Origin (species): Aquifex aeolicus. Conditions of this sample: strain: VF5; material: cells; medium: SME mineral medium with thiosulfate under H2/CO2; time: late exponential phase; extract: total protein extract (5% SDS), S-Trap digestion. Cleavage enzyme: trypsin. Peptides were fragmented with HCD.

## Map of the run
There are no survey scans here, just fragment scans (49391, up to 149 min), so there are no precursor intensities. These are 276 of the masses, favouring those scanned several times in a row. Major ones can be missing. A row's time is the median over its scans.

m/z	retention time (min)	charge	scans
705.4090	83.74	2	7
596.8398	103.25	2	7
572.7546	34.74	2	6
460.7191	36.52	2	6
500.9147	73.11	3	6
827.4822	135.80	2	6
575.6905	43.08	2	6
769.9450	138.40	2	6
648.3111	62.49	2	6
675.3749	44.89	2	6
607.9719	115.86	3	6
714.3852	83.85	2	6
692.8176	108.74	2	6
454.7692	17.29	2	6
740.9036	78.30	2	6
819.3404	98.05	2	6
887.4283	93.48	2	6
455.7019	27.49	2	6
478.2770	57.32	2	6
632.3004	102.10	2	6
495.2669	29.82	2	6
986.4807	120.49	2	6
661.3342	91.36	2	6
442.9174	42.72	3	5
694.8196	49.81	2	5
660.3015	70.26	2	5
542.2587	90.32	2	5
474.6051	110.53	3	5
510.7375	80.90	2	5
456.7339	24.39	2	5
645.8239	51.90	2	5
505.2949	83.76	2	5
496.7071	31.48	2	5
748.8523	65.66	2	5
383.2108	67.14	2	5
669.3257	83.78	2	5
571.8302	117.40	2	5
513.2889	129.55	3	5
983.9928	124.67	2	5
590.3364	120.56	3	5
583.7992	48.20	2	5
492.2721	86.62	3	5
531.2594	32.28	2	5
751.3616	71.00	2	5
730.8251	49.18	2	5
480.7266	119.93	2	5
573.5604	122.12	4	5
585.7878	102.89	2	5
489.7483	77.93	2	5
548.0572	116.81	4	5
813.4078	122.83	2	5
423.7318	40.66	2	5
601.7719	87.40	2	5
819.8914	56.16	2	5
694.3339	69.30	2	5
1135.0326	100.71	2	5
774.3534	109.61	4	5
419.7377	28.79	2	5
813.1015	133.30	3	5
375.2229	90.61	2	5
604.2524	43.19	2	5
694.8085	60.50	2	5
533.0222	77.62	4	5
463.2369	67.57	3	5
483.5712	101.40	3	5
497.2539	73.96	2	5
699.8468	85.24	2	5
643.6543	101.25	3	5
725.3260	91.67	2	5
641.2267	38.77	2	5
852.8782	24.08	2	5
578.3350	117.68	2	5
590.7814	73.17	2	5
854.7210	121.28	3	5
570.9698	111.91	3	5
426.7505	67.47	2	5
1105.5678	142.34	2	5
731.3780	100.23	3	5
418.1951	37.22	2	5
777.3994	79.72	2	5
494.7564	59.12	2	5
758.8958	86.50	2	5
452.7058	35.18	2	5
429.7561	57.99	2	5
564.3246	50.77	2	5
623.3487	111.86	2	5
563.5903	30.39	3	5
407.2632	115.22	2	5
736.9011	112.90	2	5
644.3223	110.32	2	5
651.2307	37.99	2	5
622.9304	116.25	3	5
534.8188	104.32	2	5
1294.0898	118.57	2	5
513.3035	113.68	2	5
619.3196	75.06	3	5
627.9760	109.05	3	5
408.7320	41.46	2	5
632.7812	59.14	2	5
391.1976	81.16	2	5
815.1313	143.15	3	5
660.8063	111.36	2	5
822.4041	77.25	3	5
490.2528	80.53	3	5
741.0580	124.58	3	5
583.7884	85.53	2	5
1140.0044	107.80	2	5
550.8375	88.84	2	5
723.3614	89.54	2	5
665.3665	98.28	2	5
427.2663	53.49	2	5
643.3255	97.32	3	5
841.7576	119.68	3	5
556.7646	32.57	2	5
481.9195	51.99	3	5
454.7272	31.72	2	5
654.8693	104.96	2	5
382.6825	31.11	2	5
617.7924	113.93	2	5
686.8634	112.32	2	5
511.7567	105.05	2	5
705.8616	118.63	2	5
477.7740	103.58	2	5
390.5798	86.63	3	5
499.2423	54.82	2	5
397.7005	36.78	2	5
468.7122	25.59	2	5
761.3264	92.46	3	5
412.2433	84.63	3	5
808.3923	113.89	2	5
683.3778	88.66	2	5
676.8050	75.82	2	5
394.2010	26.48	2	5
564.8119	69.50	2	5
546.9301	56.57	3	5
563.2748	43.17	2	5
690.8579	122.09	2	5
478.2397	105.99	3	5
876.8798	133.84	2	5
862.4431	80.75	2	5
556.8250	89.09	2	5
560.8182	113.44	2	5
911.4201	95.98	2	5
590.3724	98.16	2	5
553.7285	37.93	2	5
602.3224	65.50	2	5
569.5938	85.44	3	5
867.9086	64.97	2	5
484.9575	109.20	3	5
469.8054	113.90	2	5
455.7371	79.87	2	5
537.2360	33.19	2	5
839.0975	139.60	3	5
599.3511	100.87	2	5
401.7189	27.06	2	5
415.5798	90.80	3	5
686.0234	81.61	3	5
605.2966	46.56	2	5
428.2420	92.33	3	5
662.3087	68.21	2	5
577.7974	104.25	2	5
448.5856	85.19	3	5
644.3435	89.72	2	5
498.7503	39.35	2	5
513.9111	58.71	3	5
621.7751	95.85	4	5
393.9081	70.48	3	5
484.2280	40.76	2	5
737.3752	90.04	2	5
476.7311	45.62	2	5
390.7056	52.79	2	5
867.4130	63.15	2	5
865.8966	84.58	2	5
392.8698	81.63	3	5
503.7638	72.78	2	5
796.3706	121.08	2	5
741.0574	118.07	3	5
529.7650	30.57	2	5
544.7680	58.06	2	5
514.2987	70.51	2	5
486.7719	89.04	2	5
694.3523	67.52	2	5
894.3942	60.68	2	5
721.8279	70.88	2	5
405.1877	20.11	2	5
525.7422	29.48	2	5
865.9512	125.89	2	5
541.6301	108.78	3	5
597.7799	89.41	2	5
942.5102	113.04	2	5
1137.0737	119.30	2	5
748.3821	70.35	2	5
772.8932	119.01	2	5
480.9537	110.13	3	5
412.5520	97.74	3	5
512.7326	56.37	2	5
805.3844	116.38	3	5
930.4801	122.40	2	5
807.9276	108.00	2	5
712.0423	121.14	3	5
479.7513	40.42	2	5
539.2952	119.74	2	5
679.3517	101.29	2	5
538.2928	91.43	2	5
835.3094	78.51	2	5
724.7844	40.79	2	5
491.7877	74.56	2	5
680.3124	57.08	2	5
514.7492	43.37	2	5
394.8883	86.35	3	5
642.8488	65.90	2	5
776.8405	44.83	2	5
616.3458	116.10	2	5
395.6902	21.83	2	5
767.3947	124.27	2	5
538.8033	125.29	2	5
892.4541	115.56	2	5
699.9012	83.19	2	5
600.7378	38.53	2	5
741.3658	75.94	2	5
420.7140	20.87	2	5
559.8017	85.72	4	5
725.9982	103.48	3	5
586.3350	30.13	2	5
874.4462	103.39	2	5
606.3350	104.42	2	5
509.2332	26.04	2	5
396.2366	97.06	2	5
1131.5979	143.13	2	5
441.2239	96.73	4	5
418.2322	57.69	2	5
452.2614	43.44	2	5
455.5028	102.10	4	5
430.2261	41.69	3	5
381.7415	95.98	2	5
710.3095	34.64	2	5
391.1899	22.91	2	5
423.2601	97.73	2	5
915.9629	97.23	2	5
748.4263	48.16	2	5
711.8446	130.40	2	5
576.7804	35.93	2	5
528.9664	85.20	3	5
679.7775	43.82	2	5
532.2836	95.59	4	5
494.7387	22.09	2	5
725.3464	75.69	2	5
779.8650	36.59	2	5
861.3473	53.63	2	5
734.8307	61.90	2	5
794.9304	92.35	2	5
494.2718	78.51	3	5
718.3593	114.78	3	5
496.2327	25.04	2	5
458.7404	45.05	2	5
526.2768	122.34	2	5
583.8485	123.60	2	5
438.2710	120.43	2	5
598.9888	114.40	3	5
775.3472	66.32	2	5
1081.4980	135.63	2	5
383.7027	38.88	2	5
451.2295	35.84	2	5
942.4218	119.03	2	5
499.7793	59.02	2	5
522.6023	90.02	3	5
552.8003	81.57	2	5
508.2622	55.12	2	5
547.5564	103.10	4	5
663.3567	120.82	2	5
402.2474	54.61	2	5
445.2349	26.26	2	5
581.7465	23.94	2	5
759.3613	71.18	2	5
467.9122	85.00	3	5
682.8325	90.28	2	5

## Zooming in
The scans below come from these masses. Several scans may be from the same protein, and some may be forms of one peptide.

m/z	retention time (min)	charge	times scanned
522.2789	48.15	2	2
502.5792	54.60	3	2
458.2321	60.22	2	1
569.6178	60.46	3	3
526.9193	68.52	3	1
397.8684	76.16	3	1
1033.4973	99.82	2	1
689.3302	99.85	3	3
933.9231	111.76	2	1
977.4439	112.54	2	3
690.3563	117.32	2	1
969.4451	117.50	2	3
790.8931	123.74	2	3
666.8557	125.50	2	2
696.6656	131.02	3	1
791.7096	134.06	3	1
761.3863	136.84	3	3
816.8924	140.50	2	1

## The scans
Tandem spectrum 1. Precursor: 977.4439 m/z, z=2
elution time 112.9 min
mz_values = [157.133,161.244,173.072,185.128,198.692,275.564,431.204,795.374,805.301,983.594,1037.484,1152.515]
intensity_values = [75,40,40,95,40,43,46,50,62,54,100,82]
Explained peaks: {"1037.484": "y9", "1152.515": "y10 +D", "185.128": "b2 +AI", "157.133": "a2"}
Rank 1: AITC(+57.02)ENLDSLEM(+15.99)GEEVK - 60%

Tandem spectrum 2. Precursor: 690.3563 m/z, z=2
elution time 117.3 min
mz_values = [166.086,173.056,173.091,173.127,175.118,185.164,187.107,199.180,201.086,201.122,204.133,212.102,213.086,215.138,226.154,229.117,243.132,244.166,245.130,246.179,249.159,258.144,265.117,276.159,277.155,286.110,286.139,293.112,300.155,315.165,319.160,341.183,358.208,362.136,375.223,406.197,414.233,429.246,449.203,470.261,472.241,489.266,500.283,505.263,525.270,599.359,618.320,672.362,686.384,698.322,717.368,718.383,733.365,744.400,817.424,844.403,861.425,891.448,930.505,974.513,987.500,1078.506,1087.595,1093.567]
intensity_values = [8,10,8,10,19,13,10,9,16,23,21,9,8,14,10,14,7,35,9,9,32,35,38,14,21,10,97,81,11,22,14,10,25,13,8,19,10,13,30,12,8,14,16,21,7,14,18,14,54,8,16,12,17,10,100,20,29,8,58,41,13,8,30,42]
Explained peaks: {"204.133": "y2 +GK", "319.160": "y3 +D", "505.263": "y5 +SV", "733.365": "y7 +DI", "861.425": "y8 +Q", "974.513": "y9 +L", "1087.595": "y10 +I", "293.112": "b2 +YE", "406.197": "b3 +I", "187.107": "y2-NH3", "844.403": "y8-NH3", "265.117": "a2", "470.261": "internal ILQD"}
Rank 1: YEILQDISVDGK - 99%

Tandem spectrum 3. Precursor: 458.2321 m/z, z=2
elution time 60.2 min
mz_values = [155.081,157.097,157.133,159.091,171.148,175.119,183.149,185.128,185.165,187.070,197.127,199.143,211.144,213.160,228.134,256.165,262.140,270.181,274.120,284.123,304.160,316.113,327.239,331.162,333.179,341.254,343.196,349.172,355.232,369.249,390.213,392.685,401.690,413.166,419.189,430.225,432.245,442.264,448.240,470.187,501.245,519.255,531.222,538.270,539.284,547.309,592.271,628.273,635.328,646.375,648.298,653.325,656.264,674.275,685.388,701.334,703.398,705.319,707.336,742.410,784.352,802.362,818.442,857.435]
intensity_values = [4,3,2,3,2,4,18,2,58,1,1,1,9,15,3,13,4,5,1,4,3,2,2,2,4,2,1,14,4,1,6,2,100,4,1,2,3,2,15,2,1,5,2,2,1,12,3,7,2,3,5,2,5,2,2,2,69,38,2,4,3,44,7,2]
Explained peaks: {"390.213": "y3 +GWK", "519.255": "y4 +E", "648.298": "y5 +E", "705.319": "y6 +G", "401.690": "y7^2 +P", "211.144": "b2 +IP", "501.245": "y4-H2O", "392.685": "y7-H2O^2", "183.149": "a2", "155.081": "internal PG", "187.070": "internal GE", "284.123": "internal PGE", "316.113": "internal GEE", "413.166": "internal PGEE", "470.187": "internal PGEEG", "656.264": "internal PGEEGW", "159.091": "immonium W"}
Rank 1: IPGEEGWK - 99%

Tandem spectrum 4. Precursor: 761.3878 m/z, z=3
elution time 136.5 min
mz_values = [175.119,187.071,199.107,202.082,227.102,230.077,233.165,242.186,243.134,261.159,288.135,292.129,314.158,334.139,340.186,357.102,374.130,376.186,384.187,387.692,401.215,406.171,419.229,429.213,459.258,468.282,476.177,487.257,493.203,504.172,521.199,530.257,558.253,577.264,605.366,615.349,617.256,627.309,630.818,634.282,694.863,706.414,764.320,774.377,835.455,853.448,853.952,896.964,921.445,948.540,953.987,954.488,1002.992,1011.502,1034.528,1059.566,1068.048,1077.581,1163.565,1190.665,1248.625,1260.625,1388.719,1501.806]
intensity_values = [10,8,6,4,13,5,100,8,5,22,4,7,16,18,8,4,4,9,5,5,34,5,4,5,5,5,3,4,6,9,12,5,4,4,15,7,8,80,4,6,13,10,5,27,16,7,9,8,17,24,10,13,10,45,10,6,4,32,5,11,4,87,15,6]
Explained peaks: {"175.119": "y1 +R", "401.215": "y3 +PE", "530.257": "y4 +E", "627.309": "y5 +P", "314.158": "y5^2", "774.377": "y6 +F", "387.692": "y6^2", "921.445": "y7 +F", "1034.528": "y8 +L", "1163.565": "y9 +E", "1260.625": "y10 +P", "630.818": "y10^2", "1388.719": "y11 +K", "694.863": "y11^2", "1501.806": "y12 +I", "853.448": "y14^2 +GF", "896.964": "y15^2 +S", "953.987": "y16^2 +N", "1011.502": "y17^2 +D", "1068.048": "y18^2 +I", "261.159": "b2 +FI", "376.186": "b3 +D", "577.264": "b5 +NS", "634.282": "b6 +G", "1248.625": "b11", "384.187": "y3-NH3", "1002.992": "y17-NH3^2", "617.256": "b6-NH3", "764.320": "b7-NH3", "233.165": "a2", "199.107": "internal PE-CO", "202.082": "internal NS", "227.102": "internal PE", "230.077": "internal DN", "242.186": "internal IK", "243.134": "internal EL", "292.129": "internal SGF", "340.186": "internal PEL", "374.130": "internal DNSG", "406.171": "internal NSGF", "468.282": "internal IKPE", "487.257": "internal PELF", "853.952": "y14^2+i", "954.488": "y16^2+i"}
Rank 1: FIDNSGFIKPELFFPEPER - 99%

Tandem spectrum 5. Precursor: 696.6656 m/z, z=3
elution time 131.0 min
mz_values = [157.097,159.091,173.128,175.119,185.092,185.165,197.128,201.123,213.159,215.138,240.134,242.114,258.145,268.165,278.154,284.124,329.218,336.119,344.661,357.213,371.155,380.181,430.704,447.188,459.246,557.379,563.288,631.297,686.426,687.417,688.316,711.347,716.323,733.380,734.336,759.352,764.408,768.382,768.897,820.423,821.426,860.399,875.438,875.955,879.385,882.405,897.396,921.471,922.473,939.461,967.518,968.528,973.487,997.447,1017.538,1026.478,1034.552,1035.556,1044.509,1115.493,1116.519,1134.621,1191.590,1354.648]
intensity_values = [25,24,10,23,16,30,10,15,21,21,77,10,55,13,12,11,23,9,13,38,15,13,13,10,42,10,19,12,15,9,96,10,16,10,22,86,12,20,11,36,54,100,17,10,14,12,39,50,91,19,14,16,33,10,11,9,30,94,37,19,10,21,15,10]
Explained peaks: {"175.119": "y1 +R", "459.246": "y3 +HF", "631.297": "y5 +GD", "688.316": "y6 +G", "344.661": "y6^2", "759.352": "y7 +A", "380.181": "y7^2", "860.399": "y8 +T", "430.704": "y8^2", "973.487": "y9 +L", "1191.590": "y11 +FA", "1354.648": "y12 +Y", "185.092": "b2 +SP", "242.114": "b3 +G", "371.155": "b4 +E", "734.336": "b7 +YTV", "897.396": "b8 +Y", "1115.493": "b10 +FA", "716.323": "b7-H2O", "879.385": "b8-H2O", "157.097": "a2", "173.128": "internal TV-CO", "197.128": "internal LT-H2O", "201.123": "internal TV", "215.138": "internal LT", "284.124": "internal PGE", "357.213": "internal ALTA", "447.188": "internal PGEY"}
Rank 1: SPGEYTVYFALTAGGDHFR - 99%

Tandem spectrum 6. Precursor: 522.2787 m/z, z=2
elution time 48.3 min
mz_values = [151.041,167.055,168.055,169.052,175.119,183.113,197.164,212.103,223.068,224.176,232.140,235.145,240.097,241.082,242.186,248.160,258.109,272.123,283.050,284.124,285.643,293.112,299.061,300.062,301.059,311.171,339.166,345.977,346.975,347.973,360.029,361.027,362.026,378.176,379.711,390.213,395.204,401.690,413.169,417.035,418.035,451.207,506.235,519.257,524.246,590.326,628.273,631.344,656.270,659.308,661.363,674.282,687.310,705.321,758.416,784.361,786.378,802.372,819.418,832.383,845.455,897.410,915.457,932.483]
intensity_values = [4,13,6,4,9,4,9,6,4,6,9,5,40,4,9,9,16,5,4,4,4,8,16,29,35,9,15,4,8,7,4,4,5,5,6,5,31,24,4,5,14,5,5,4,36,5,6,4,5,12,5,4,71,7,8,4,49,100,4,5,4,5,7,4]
Against scan 3, this peptide measures about 128.09 Da heavier. Shared peaks include that scan's y3, y4, y6 and y7^2.
Explained peaks: {"390.213": "y3 +GWK", "519.257": "y4 +E", "705.321": "y6 +GE", "802.372": "y7 +P", "401.690": "y7^2", "915.457": "y8 +I", "242.186": "b2 +KI", "687.310": "y6-H2O", "784.361": "y7-H2O", "224.176": "b2-H2O", "284.124": "internal PGE", "413.169": "internal PGEE", "656.270": "internal PGEEGW"}
Rank 1: KIPGEEGWK - 98%

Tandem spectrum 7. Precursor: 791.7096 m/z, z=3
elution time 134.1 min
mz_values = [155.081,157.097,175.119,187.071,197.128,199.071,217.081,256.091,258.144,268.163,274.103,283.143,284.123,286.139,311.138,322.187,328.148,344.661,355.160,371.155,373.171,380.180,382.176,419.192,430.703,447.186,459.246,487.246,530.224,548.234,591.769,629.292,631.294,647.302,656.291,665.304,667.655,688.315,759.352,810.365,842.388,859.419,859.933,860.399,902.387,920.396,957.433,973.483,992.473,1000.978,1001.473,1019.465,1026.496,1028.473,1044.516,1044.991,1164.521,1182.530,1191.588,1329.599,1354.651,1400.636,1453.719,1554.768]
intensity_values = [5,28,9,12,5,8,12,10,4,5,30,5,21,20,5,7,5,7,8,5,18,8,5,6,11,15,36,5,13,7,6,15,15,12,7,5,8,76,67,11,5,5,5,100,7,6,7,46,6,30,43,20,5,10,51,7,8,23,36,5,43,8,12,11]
Against scan 5, the neutral mass is about 285.13 Da heavier. Shared peaks include that scan's y6^2, y7, y7^2, y8, y8^2, y9, y11 and y12. Moved by the same mass: that scan's b4 to 656.291 (b7 here), b7 to 1019.465 (b10 here), b8 to 1182.530 (b11 here), b10 to 1400.636 (b13 here).
Explained peaks: {"175.119": "y1 +R", "322.187": "y2 +F", "459.246": "y3 +H", "631.294": "y5 +GD", "688.315": "y6 +G", "344.661": "y6^2", "759.352": "y7 +A", "380.180": "y7^2", "860.399": "y8 +T", "430.703": "y8^2", "973.483": "y9 +L", "487.246": "y9^2", "1044.516": "y10 +A", "1191.588": "y11 +F", "1354.651": "y12 +Y", "1453.719": "y13 +V", "1554.768": "y14 +T", "859.419": "y15^2 +Y", "1000.978": "y18^2 +PGE", "157.097": "b2 +VG", "286.139": "b3 +E", "373.171": "b4 +S", "656.291": "b7 +PGE", "920.396": "b9 +YT", "1019.465": "b10 +V", "1182.530": "b11 +Y", "1329.599": "b12 +F", "1400.636": "b13 +A", "842.388": "y8-H2O", "355.160": "b4-H2O", "902.387": "b9-H2O", "1164.521": "b11-H2O", "258.144": "a3", "155.081": "internal PG", "187.071": "internal GE", "199.071": "internal ES-H2O", "217.081": "internal ES", "256.091": "internal GES-H2O", "274.103": "internal GES", "283.143": "internal YF-CO", "284.123": "internal PGE", "311.138": "internal YF", "371.155": "internal GESP", "382.176": "internal YFA", "447.186": "internal PGEY", "548.234": "internal PGEYT", "647.302": "internal PGEYTV", "1001.473": "y18^2+i"}
Rank 1: VGESPGEYTVYFALTAGGDHFR - 99%

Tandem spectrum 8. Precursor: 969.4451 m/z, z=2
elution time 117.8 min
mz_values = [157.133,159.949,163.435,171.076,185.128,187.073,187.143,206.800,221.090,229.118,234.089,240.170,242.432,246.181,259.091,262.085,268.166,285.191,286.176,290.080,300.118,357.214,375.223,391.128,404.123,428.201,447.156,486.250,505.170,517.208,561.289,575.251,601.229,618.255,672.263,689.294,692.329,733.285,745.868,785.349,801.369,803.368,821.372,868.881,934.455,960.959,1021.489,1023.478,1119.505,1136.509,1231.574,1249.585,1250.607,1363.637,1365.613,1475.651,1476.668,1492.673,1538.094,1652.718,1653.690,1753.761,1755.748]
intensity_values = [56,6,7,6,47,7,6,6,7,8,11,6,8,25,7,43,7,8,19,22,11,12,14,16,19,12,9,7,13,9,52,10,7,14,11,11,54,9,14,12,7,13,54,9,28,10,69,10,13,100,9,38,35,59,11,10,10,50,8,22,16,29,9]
Explained peaks: {"246.181": "y2 +VK", "375.223": "y3 +E", "561.289": "y5 +GE", "692.329": "y6 +M", "821.372": "y7 +E", "934.455": "y8 +L", "1021.489": "y9 +S", "1136.509": "y10 +D", "1249.585": "y11 +L", "1363.637": "y12 +N", "1492.673": "y13 +E", "1652.718": "y14 +C(+57.02)", "1753.761": "y15 +T", "185.128": "b2 +AI", "286.176": "b3 +T", "575.251": "b5 +C(+57.02)E", "689.294": "b6 +N", "357.214": "y3-H2O", "486.250": "y4-H2O", "803.368": "y7-H2O", "1231.574": "y11-H2O", "1475.651": "y13-NH3", "868.881": "y15-NH3^2", "268.166": "b3-H2O", "428.201": "b4-H2O", "672.263": "b6-NH3", "785.349": "b7-NH3", "157.133": "a2", "187.073": "internal GE", "229.118": "internal LD", "234.089": "internal TC(+57.02)-CO", "259.091": "internal EE", "262.085": "internal TC(+57.02)", "290.080": "internal C(+57.02)E", "391.128": "internal TC(+57.02)E", "404.123": "internal C(+57.02)EN", "447.156": "internal EMGE", "505.170": "internal TC(+57.02)EN", "517.208": "internal C(+57.02)ENL"}
Rank 1: AITC(+57.02)ENLDSLEMGEEVK - 99%

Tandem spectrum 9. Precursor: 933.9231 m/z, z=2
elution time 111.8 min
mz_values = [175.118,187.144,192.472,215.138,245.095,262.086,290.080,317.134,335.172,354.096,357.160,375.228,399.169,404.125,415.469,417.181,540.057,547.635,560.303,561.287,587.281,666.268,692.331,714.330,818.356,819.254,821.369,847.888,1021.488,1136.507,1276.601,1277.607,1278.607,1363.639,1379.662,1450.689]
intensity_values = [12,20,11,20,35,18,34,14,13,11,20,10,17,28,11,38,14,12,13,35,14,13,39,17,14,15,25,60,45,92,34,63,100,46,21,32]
Compared with scan 8, this peptide measures about 71.04 Da lighter. Shared peaks include that scan's y3, y5, y6, y7, y9, y10 and y12. Moved by the same mass: that scan's b3 to 215.138 (b2 here).
Explained peaks: {"375.228": "y3 +EVK", "561.287": "y5 +GE", "692.331": "y6 +M", "821.369": "y7 +E", "1021.488": "y9 +SL", "1136.507": "y10 +D", "1363.639": "y12 +NL", "215.138": "b2 +IT", "818.356": "y14-NH3^2", "357.160": "b3-H2O", "187.144": "a2", "404.125": "internal C(+57.02)EN"}
Rank 1: ITC(+57.02)ENLDSLEMGEEVK - 99%

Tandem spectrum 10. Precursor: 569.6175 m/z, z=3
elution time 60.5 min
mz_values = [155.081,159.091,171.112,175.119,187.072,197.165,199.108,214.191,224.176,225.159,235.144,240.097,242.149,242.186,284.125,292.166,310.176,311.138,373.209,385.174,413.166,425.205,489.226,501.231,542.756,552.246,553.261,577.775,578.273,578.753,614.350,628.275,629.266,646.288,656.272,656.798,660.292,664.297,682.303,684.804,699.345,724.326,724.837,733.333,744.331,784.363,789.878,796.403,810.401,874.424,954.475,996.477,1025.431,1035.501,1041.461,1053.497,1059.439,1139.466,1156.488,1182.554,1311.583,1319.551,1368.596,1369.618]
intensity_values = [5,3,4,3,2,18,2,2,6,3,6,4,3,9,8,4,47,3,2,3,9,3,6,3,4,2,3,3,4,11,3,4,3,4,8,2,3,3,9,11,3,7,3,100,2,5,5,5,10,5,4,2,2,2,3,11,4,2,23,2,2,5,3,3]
Compared with scan 6, the neutral mass is about 663.29 Da heavier. Recurring here: that scan's b2. Shifted by that mass, divided by the ion's charge: scan 6's y3 to 1053.497 (y8 here), y4 to 1182.554 (y9 here), y6 to 1368.596 (y11 here), y7^2 to 733.333 (y12^2 here).
Explained peaks: {"310.176": "y2 +YK", "425.205": "y3 +D", "553.261": "y4 +Q", "682.303": "y5 +E", "810.401": "y6 +K", "996.477": "y7 +W", "1053.497": "y8 +G", "1182.554": "y9 +E", "1311.583": "y10 +E", "1368.596": "y11 +G", "684.804": "y11^2", "733.333": "y12^2 +P", "489.226": "y12^3", "789.878": "y13^2 +I", "242.186": "b2 +KI", "699.345": "b12^2", "292.166": "y2-H2O", "664.297": "y5-H2O", "1035.501": "y8-H2O", "724.326": "y12-H2O^2", "224.176": "b2-H2O", "225.159": "b2-NH3", "214.191": "a2", "155.081": "internal PG", "187.072": "internal GE", "284.125": "internal PGE", "413.166": "internal PGEE", "501.231": "internal KEQD", "159.091": "immonium W"}
Rank 1: KIPGEEGWKEQDYK - 99%

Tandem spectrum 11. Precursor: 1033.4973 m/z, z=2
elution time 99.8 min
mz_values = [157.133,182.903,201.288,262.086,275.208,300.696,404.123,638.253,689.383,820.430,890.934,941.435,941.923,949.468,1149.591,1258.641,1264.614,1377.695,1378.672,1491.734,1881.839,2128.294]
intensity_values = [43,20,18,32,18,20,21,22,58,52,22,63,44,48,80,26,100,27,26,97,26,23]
Relative to scan 8, the neutral mass is about 128.10 Da heavier. Moved by the same mass: scan 8's y5 to 689.383 (y6 here), y6 to 820.430 (y7 here), y7 to 949.468 (y8 here), y9 to 1149.591 (y10 here), y10 to 1264.614 (y11 here).
Explained peaks: {"275.208": "y2 +KK", "689.383": "y6", "820.430": "y7 +M", "949.468": "y8 +E", "1149.591": "y10 +SL", "1264.614": "y11 +D", "1377.695": "y12 +L", "1491.734": "y13 +N", "941.435": "y16^2 +TC(+57.02)E", "157.133": "a2", "262.086": "internal TC(+57.02)", "404.123": "internal C(+57.02)EN"}
Rank 1: AITC(+57.02)ENLDSLEMGEEVKK - 99%

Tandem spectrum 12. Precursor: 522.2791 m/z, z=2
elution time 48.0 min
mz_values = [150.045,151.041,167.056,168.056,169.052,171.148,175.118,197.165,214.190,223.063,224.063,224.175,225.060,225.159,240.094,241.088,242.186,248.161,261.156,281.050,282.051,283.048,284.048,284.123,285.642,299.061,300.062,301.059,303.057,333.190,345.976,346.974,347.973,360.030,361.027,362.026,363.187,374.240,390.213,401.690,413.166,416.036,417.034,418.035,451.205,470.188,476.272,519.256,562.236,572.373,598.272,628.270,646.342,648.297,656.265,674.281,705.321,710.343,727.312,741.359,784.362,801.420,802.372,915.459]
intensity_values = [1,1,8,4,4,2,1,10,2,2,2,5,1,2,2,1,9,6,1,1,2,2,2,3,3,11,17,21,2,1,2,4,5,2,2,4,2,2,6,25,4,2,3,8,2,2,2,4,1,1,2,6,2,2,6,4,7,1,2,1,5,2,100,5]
The same precursor as scan 6 and at about the same time. Shared peaks include scan 6's b2, y3, y4, y6, y7, y7^2 and y8.
Explained peaks: {"333.190": "y2 +WK", "390.213": "y3 +G", "519.256": "y4 +E", "648.297": "y5 +E", "705.321": "y6 +G", "802.372": "y7 +P", "401.690": "y7^2", "915.459": "y8 +I", "242.186": "b2 +KI", "784.362": "y7-H2O", "224.175": "b2-H2O", "225.159": "b2-NH3", "214.190": "a2", "284.123": "internal PGE", "413.166": "internal PGEE", "470.188": "internal PGEEG", "656.265": "internal PGEEGW"}
Rank 1: KIPGEEGWK - 99%

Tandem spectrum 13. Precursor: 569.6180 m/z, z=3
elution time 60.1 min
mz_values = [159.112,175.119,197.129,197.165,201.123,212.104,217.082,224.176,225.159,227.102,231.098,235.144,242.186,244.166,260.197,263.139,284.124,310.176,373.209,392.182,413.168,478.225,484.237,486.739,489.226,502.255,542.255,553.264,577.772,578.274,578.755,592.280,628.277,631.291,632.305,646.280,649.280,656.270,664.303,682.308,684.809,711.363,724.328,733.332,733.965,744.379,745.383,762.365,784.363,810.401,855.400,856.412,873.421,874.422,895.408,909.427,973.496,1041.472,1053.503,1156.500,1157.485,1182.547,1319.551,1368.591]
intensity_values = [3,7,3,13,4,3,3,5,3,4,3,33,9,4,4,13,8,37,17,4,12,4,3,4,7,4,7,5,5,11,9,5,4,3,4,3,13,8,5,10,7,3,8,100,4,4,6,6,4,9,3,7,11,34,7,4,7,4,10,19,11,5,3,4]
The same precursor as scan 10 and at about the same time. The peaks in common include scan 10's y5, y6, y8, y9, y11, y11^2, y12^2 and y12^3.
Explained peaks: {"310.176": "y2 +YK", "553.264": "y4 +QD", "682.308": "y5 +E", "810.401": "y6 +K", "1053.503": "y8 +GW", "1182.547": "y9 +E", "1368.591": "y11 +GE", "684.809": "y11^2", "733.332": "y12^2 +P", "489.226": "y12^3", "242.186": "b2 +KI", "711.363": "b7", "664.303": "y5-H2O", "724.328": "y12-H2O^2", "224.176": "b2-H2O", "225.159": "b2-NH3", "284.124": "internal PGE", "413.168": "internal PGEE", "656.270": "internal PGEEGW"}
Rank 1: KIPGEEGWKEQDYK - 99%

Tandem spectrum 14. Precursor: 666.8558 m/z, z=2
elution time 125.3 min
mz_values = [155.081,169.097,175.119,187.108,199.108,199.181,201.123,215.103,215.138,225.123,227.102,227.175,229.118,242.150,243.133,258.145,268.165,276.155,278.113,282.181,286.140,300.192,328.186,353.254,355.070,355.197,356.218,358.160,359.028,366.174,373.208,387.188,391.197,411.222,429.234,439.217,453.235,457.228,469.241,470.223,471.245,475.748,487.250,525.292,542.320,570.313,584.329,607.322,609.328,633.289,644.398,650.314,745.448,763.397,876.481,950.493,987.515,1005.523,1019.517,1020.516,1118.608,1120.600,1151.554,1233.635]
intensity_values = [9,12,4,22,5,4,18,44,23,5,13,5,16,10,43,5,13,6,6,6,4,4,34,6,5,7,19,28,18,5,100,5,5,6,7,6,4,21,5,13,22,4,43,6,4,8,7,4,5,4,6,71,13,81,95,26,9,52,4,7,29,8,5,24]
Explained peaks: {"276.155": "y2 +EK", "373.208": "y3 +P", "487.250": "y4 +N", "650.314": "y5 +Y", "763.397": "y6 +L", "876.481": "y7 +L", "1005.523": "y8 +E", "1118.608": "y9 +L", "1233.635": "y10 +D", "215.103": "b2 +VD", "328.186": "b3 +L", "457.228": "b4 +E", "570.313": "b5 +L", "258.145": "y2-H2O", "355.197": "y3-H2O", "469.241": "y4-H2O", "470.223": "y4-NH3", "633.289": "y5-NH3", "987.515": "y8-H2O", "439.217": "b4-H2O", "187.108": "a2", "300.192": "a3", "429.234": "a4", "542.320": "a5", "199.108": "internal PE-CO", "199.181": "internal LL-CO", "201.123": "internal DL-CO", "215.138": "internal LE-CO", "225.123": "internal LE-H2O", "227.102": "internal PE", "227.175": "internal LL", "229.118": "internal DL", "243.133": "internal LE", "278.113": "internal YN", "356.218": "internal LEL", "358.160": "internal DLE", "391.197": "internal LYN", "471.245": "internal DLEL"}
Rank 1: VDLELLYNPEK - 99%
Another precursor seems to contribute: IQVEHPVSEMVTGIDIVK, 3+, precursor 665.36. Ions: b2 242.150, b5 607.322, y6 644.398, y7 745.448, b9 1019.517

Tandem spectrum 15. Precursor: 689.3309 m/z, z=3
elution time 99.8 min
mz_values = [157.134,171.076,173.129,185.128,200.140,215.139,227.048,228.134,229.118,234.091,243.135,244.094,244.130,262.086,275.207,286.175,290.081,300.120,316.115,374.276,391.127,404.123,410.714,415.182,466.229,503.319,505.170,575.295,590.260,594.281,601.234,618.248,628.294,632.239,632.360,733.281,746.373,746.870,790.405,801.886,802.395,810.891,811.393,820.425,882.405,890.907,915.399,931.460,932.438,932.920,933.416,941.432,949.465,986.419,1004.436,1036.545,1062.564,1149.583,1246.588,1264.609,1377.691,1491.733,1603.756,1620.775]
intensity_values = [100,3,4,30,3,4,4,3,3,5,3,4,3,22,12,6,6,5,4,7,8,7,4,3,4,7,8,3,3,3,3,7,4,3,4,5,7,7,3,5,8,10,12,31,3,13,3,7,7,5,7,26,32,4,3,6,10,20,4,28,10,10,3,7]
The same neutral mass as scan 11, at another charge and at about the same time. Recurring here: that scan's y2, y7, y8, y10, y11, y12, y13 and y16^2.
Explained peaks: {"275.207": "y2 +KK", "374.276": "y3 +V", "503.319": "y4 +E", "632.360": "y5 +E", "820.425": "y7 +MG", "410.714": "y7^2", "949.465": "y8 +E", "1149.583": "y10 +SL", "575.295": "y10^2", "1264.609": "y11 +D", "1377.691": "y12 +L", "1491.733": "y13 +N", "746.373": "y13^2", "1620.775": "y14 +E", "810.891": "y14^2", "890.907": "y15^2 +C(+57.02)", "941.432": "y16^2 +T", "185.128": "b2 +AI", "286.175": "b3 +T", "1004.436": "b9", "931.460": "y8-H2O", "932.438": "y8-NH3", "466.229": "y8-H2O^2", "1246.588": "y11-H2O", "1603.756": "y14-NH3", "801.886": "y14-H2O^2", "932.920": "y16-NH3^2", "986.419": "b9-H2O", "157.134": "a2", "200.140": "internal NL-CO", "215.139": "internal IT", "228.134": "internal NL", "229.118": "internal LD", "234.091": "internal TC(+57.02)-CO", "243.135": "internal LE", "244.094": "internal EN", "262.086": "internal TC(+57.02)", "290.081": "internal C(+57.02)E", "316.115": "internal GEE", "391.127": "internal TC(+57.02)E", "404.123": "internal C(+57.02)EN", "415.182": "internal GEEV", "505.170": "internal TC(+57.02)EN", "746.870": "y13^2+i", "802.395": "y14-H2O^2+i", "811.393": "y14^2+i", "933.416": "y16-NH3^2+i"}
Rank 1: AITC(+57.02)ENLDSLEMGEEVKK - 99%

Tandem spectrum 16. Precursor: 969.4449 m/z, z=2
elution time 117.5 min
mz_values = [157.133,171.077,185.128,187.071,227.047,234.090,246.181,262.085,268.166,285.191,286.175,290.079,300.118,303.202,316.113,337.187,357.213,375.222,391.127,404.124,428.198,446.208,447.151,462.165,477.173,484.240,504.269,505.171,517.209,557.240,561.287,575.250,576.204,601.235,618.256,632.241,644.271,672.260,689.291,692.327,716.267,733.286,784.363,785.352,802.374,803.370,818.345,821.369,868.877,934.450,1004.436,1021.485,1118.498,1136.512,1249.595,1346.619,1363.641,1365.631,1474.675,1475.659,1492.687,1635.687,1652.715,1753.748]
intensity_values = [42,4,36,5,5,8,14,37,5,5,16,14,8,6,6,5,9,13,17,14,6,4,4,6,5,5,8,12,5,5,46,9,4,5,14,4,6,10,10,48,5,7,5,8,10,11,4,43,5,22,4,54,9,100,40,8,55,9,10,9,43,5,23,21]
Same precursor as scan 8 and at about the same time. Recurring here: that scan's y8, y9, y10, y11, y12, y13, y14 and y15.
Explained peaks: {"246.181": "y2 +VK", "375.222": "y3 +E", "504.269": "y4 +E", "561.287": "y5 +G", "692.327": "y6 +M", "821.369": "y7 +E", "934.450": "y8 +L", "1021.485": "y9 +S", "1136.512": "y10 +D", "1249.595": "y11 +L", "1363.641": "y12 +N", "1492.687": "y13 +E", "1652.715": "y14 +C(+57.02)", "1753.748": "y15 +T", "185.128": "b2 +AI", "286.175": "b3 +T", "446.208": "b4 +C(+57.02)", "575.250": "b5 +E", "689.291": "b6 +N", "802.374": "b7 +L", "1004.436": "b9 +DS", "357.213": "y3-H2O", "1118.498": "y10-H2O", "1346.619": "y12-NH3", "1474.675": "y13-H2O", "1475.659": "y13-NH3", "1635.687": "y14-NH3", "818.345": "y14-NH3^2", "868.877": "y15-NH3^2", "268.166": "b3-H2O", "428.198": "b4-H2O", "557.240": "b5-H2O", "672.260": "b6-NH3", "784.363": "b7-H2O", "785.352": "b7-NH3", "157.133": "a2", "187.071": "internal GE", "234.090": "internal TC(+57.02)-CO", "262.085": "internal TC(+57.02)", "290.079": "internal C(+57.02)E", "316.113": "internal GEE", "391.127": "internal TC(+57.02)E", "404.124": "internal C(+57.02)EN", "447.151": "internal EMGE", "505.171": "internal TC(+57.02)EN", "517.209": "internal C(+57.02)ENL"}
Rank 1: AITC(+57.02)ENLDSLEMGEEVK - 99%

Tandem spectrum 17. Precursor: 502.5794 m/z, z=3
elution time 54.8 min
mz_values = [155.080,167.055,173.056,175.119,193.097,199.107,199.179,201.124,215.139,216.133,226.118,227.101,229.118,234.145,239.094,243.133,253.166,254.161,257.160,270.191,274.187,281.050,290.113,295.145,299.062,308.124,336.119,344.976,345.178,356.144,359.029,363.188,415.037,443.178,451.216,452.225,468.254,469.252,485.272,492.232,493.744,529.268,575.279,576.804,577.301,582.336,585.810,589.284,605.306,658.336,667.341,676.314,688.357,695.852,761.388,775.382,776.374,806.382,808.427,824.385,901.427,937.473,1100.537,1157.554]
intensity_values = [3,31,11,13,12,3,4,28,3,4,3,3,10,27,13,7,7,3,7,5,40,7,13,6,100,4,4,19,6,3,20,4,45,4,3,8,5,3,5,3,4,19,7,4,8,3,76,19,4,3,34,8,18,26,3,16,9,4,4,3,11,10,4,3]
Explained peaks: {"234.145": "y2 +SK", "363.188": "y3 +E", "492.232": "y4 +E", "589.284": "y5 +P", "295.145": "y5^2", "676.314": "y6 +S", "901.427": "y8 +PQ", "451.216": "y8^2", "529.268": "y9^2 +R", "585.810": "y10^2 +L", "667.341": "y11^2 +Y", "695.852": "y12^2 +G", "173.056": "b2 +N(+0.98)G", "336.119": "b3 +Y", "605.306": "b5 +LR", "216.133": "y2-H2O", "345.178": "y3-H2O", "576.804": "y10-H2O^2", "577.301": "y10-NH3^2", "658.336": "y11-H2O^2", "308.124": "a3", "356.144": "internal PEE", "443.178": "internal SPEE", "469.252": "internal RPQS"}
Rank 1: N(+0.98)GYLRPQSPEESK - 99%

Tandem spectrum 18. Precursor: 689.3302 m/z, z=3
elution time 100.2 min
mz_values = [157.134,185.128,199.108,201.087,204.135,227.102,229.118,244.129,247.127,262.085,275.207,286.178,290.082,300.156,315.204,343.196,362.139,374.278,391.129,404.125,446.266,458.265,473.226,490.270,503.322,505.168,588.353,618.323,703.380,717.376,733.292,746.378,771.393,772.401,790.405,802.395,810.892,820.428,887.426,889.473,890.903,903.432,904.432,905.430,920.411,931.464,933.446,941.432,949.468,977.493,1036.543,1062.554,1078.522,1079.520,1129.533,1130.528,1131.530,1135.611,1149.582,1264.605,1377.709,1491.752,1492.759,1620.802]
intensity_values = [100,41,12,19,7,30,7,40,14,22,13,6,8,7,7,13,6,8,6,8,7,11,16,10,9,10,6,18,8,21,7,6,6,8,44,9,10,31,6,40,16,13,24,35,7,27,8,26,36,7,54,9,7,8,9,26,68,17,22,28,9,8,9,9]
Same precursor as scan 15 and at about the same time. The peaks in common include that scan's y11, y12, y13, y13^2, y14, y14^2, y15^2 and y16^2.
Explained peaks: {"275.207": "y2 +KK", "374.278": "y3 +V", "503.322": "y4 +E", "820.428": "y7 +MGE", "949.468": "y8 +E", "1062.554": "y9 +L", "1149.582": "y10 +S", "1264.605": "y11 +D", "1377.709": "y12 +L", "1491.752": "y13 +N", "746.378": "y13^2", "1620.802": "y14 +E", "810.892": "y14^2", "890.903": "y15^2 +C(+57.02)", "941.432": "y16^2 +T", "185.128": "b2 +AI", "286.178": "b3 +T", "931.464": "y8-H2O", "802.395": "y14-NH3^2", "157.134": "a2", "391.129": "internal TC(+57.02)E", "404.125": "internal C(+57.02)EN", "1492.759": "y13+i"}
Rank 1: AITC(+57.02)ENLDSLEMGEEVKK - 99%
Another precursor seems to contribute: KDITPTDMPELD, 2+, precursor 687.83. Ions: b2 244.129, y2 247.127, b4 458.265, y4 473.226, b7 771.393, y10 1131.530

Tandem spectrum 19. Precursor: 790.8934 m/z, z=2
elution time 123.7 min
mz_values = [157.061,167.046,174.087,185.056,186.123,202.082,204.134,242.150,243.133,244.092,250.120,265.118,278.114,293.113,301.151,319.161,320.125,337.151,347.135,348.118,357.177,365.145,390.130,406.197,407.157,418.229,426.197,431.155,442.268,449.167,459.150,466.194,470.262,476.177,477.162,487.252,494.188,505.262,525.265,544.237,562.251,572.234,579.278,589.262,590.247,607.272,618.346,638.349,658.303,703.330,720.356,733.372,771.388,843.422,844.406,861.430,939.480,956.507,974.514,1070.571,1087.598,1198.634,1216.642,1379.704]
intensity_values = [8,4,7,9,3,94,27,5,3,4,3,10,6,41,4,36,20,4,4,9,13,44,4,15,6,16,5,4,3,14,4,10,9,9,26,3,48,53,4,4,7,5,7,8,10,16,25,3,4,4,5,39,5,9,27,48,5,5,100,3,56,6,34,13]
Compared with scan 2, the neutral mass is about 201.07 Da heavier. Recurring here: scan 2's y2, y3, y5, y7, y8, y9 and y10. Moved by the same mass: scan 2's b2 to 494.188 (b4 here), b3 to 607.272 (b5 here).
Explained peaks: {"204.134": "y2 +GK", "319.161": "y3 +D", "418.229": "y4 +V", "505.262": "y5 +S", "618.346": "y6 +I", "733.372": "y7 +D", "861.430": "y8 +Q", "974.514": "y9 +L", "1087.598": "y10 +I", "1216.642": "y11 +E", "1379.704": "y12 +Y", "202.082": "b2 +SN", "365.145": "b3 +Y", "494.188": "b4 +E", "607.272": "b5 +I", "720.356": "b6 +L", "186.123": "y2-H2O", "301.151": "y3-H2O", "487.252": "y5-H2O", "843.422": "y8-H2O", "844.406": "y8-NH3", "956.507": "y9-H2O", "1070.571": "y10-NH3", "1198.634": "y11-H2O", "185.056": "b2-NH3", "347.135": "b3-H2O", "348.118": "b3-NH3", "476.177": "b4-H2O", "477.162": "b4-NH3", "589.262": "b5-H2O", "590.247": "b5-NH3", "703.330": "b6-NH3", "174.087": "a2", "337.151": "a3", "466.194": "a4", "579.278": "a5", "242.150": "internal LQ", "243.133": "internal EI", "244.092": "internal QD", "250.120": "internal NY-CO", "265.118": "internal YE-CO", "278.114": "internal NY", "293.113": "internal YE", "357.177": "internal LQD", "406.197": "internal YEI", "407.157": "internal NYE", "470.262": "internal ILQD"}
Rank 1: SNYEILQDISVDGK - 99%

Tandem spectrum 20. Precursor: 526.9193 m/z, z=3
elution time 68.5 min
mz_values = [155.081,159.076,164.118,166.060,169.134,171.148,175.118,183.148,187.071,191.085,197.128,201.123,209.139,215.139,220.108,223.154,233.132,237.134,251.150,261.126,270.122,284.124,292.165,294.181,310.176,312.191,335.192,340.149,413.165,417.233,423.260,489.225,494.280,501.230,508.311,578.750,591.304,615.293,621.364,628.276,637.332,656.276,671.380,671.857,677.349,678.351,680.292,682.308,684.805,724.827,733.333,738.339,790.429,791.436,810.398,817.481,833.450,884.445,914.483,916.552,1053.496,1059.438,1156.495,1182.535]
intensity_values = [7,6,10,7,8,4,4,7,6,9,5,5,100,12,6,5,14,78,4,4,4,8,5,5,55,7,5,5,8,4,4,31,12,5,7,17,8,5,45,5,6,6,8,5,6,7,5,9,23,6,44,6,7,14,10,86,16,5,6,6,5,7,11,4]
Compared with scan 10, the neutral mass is about 128.09 Da lighter. The peaks in common include that scan's y2, y5, y6, y8, y9, y11^2, y12^2 and y12^3.
Explained peaks: {"310.176": "y2 +YK", "682.308": "y5 +EQD", "810.398": "y6 +K", "1053.496": "y8 +GW", "1182.535": "y9 +E", "684.805": "y11^2 +GE", "733.333": "y12^2 +P", "489.225": "y12^3", "292.165": "y2-H2O", "183.148": "a2"}
Rank 1: IPGEEGWKEQDYK - 99%

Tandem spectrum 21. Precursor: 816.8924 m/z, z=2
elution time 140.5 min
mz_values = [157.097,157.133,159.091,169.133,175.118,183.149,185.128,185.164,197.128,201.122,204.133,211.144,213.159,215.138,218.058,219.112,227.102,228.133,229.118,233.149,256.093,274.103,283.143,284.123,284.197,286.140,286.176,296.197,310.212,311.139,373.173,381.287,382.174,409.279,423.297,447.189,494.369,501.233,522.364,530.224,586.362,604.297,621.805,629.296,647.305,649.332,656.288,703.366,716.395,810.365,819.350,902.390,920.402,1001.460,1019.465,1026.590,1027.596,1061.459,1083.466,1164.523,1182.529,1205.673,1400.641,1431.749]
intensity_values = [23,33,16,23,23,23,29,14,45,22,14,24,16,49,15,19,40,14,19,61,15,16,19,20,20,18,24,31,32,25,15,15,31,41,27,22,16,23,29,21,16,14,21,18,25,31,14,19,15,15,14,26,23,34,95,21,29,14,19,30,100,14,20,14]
Compared with scan 7, the neutral mass is about 740.34 Da lighter. The peaks in common include scan 7's b2, b3, b4, b7, b9, b10, b11 and b13. Moved by the same mass: that scan's y9 to 233.149 (y2 here).
Explained peaks: {"233.149": "y2 +LT", "157.097": "b2 +VG", "286.140": "b3 +E", "373.173": "b4 +S", "656.288": "b7 +PGE", "819.350": "b8 +Y", "920.402": "b9 +T", "1019.465": "b10 +V", "1182.529": "b11 +Y", "1400.641": "b13 +FA", "215.138": "y2-H2O", "286.176": "y3-H2O", "902.390": "b9-H2O", "1001.460": "b10-H2O", "1164.523": "b11-H2O", "256.093": "internal GES-H2O", "274.103": "internal GES", "284.123": "internal PGE", "382.174": "internal YFA", "447.189": "internal PGEY", "647.305": "internal PGEYTV"}
Rank 1: VGESPGEYTVYFALT - 99%

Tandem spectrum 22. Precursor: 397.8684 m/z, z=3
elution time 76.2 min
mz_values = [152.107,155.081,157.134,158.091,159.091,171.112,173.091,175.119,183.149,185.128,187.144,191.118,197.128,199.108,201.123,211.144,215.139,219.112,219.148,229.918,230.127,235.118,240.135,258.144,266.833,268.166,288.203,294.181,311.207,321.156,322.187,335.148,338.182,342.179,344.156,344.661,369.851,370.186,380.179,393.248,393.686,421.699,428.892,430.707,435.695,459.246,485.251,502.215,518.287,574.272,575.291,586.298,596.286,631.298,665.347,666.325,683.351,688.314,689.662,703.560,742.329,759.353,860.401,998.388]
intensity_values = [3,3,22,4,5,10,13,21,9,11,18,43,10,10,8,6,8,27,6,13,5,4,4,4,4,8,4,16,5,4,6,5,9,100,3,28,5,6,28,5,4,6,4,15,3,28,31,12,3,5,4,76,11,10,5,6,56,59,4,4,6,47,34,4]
Against scan 5, the neutral mass is about 896.39 Da lighter. Shared peaks include that scan's y3, y5, y6, y6^2, y7, y7^2, y8 and y8^2.
Explained peaks: {"175.119": "y1 +R", "322.187": "y2 +F", "459.246": "y3 +H", "230.127": "y3^2", "574.272": "y4 +D", "631.298": "y5 +G", "688.314": "y6 +G", "344.661": "y6^2", "759.353": "y7 +A", "380.179": "y7^2", "860.401": "y8 +T", "430.707": "y8^2", "219.112": "b2 +FA", "158.091": "y1-NH3", "742.329": "y7-NH3", "421.699": "y8-H2O^2", "191.118": "a2"}
Rank 1: FALTAGGDHFR - 99%

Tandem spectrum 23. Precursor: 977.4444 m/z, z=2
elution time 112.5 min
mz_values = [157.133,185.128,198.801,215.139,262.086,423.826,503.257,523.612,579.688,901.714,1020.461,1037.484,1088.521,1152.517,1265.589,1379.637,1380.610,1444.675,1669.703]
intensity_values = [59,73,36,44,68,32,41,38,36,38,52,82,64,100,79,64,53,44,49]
Compared with scan 8, the neutral mass is about 16.00 Da heavier. The peaks in common include that scan's b2. Moved by the same mass: scan 8's y9 to 1037.484, y10 to 1152.517, y11 to 1265.589, y12 to 1379.637.
Explained peaks: {"1037.484": "y9", "1152.517": "y10 +D", "1265.589": "y11 +L", "1379.637": "y12 +N", "185.128": "b2 +AI", "1020.461": "y9-NH3", "1444.675": "y13-CH4SO", "157.133": "a2", "215.139": "internal IT", "262.086": "internal TC(+57.02)"}
Rank 1: AITC(+57.02)ENLDSLEM(+15.99)GEEVK - 90%

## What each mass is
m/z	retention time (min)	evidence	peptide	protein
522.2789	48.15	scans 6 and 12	KIPGEEGWK	aq_1262
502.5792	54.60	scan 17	N(+0.98)GYLRPQSPEESK	aq_1262
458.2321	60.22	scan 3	IPGEEGWK	aq_1262
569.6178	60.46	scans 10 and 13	KIPGEEGWKEQDYK	aq_1262
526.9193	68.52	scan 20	IPGEEGWKEQDYK	aq_1262
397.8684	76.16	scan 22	FALTAGGDHFR	aq_1262
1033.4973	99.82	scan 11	AITC(+57.02)ENLDSLEMGEEVKK	aq_1262
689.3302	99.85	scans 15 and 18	AITC(+57.02)ENLDSLEMGEEVKK	aq_1262
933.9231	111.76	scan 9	ITC(+57.02)ENLDSLEMGEEVK	aq_1262
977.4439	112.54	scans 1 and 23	AITC(+57.02)ENLDSLEM(+15.99)GEEVK	aq_1262
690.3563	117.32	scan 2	YEILQDISVDGK	aq_1262
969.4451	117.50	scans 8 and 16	AITC(+57.02)ENLDSLEMGEEVK	aq_1262
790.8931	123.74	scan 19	SNYEILQDISVDGK	aq_1262
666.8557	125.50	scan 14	VDLELLYNPEK	aq_1262
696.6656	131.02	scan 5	SPGEYTVYFALTAGGDHFR	aq_1262
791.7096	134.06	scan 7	VGESPGEYTVYFALTAGGDHFR	aq_1262
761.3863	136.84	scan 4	FIDNSGFIKPELFFPEPER	aq_1262
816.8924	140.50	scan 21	VGESPGEYTVYFALT	aq_1262

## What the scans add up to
- Scans 2, 3, 4, 5, 6, 7, 8, 9, 10, 11, 12, 13, 14, 15, 16, 17, 18, 19, 20, 21, 22 and 23: 16 peptides of Uncharacterized lipoprotein aq_1262 (aq_1262, O67301). These scans cover residues 351-363, 385-398, 407-424, 433-479 and 482-500 of its 564 residues. Scan 1 may belong here too.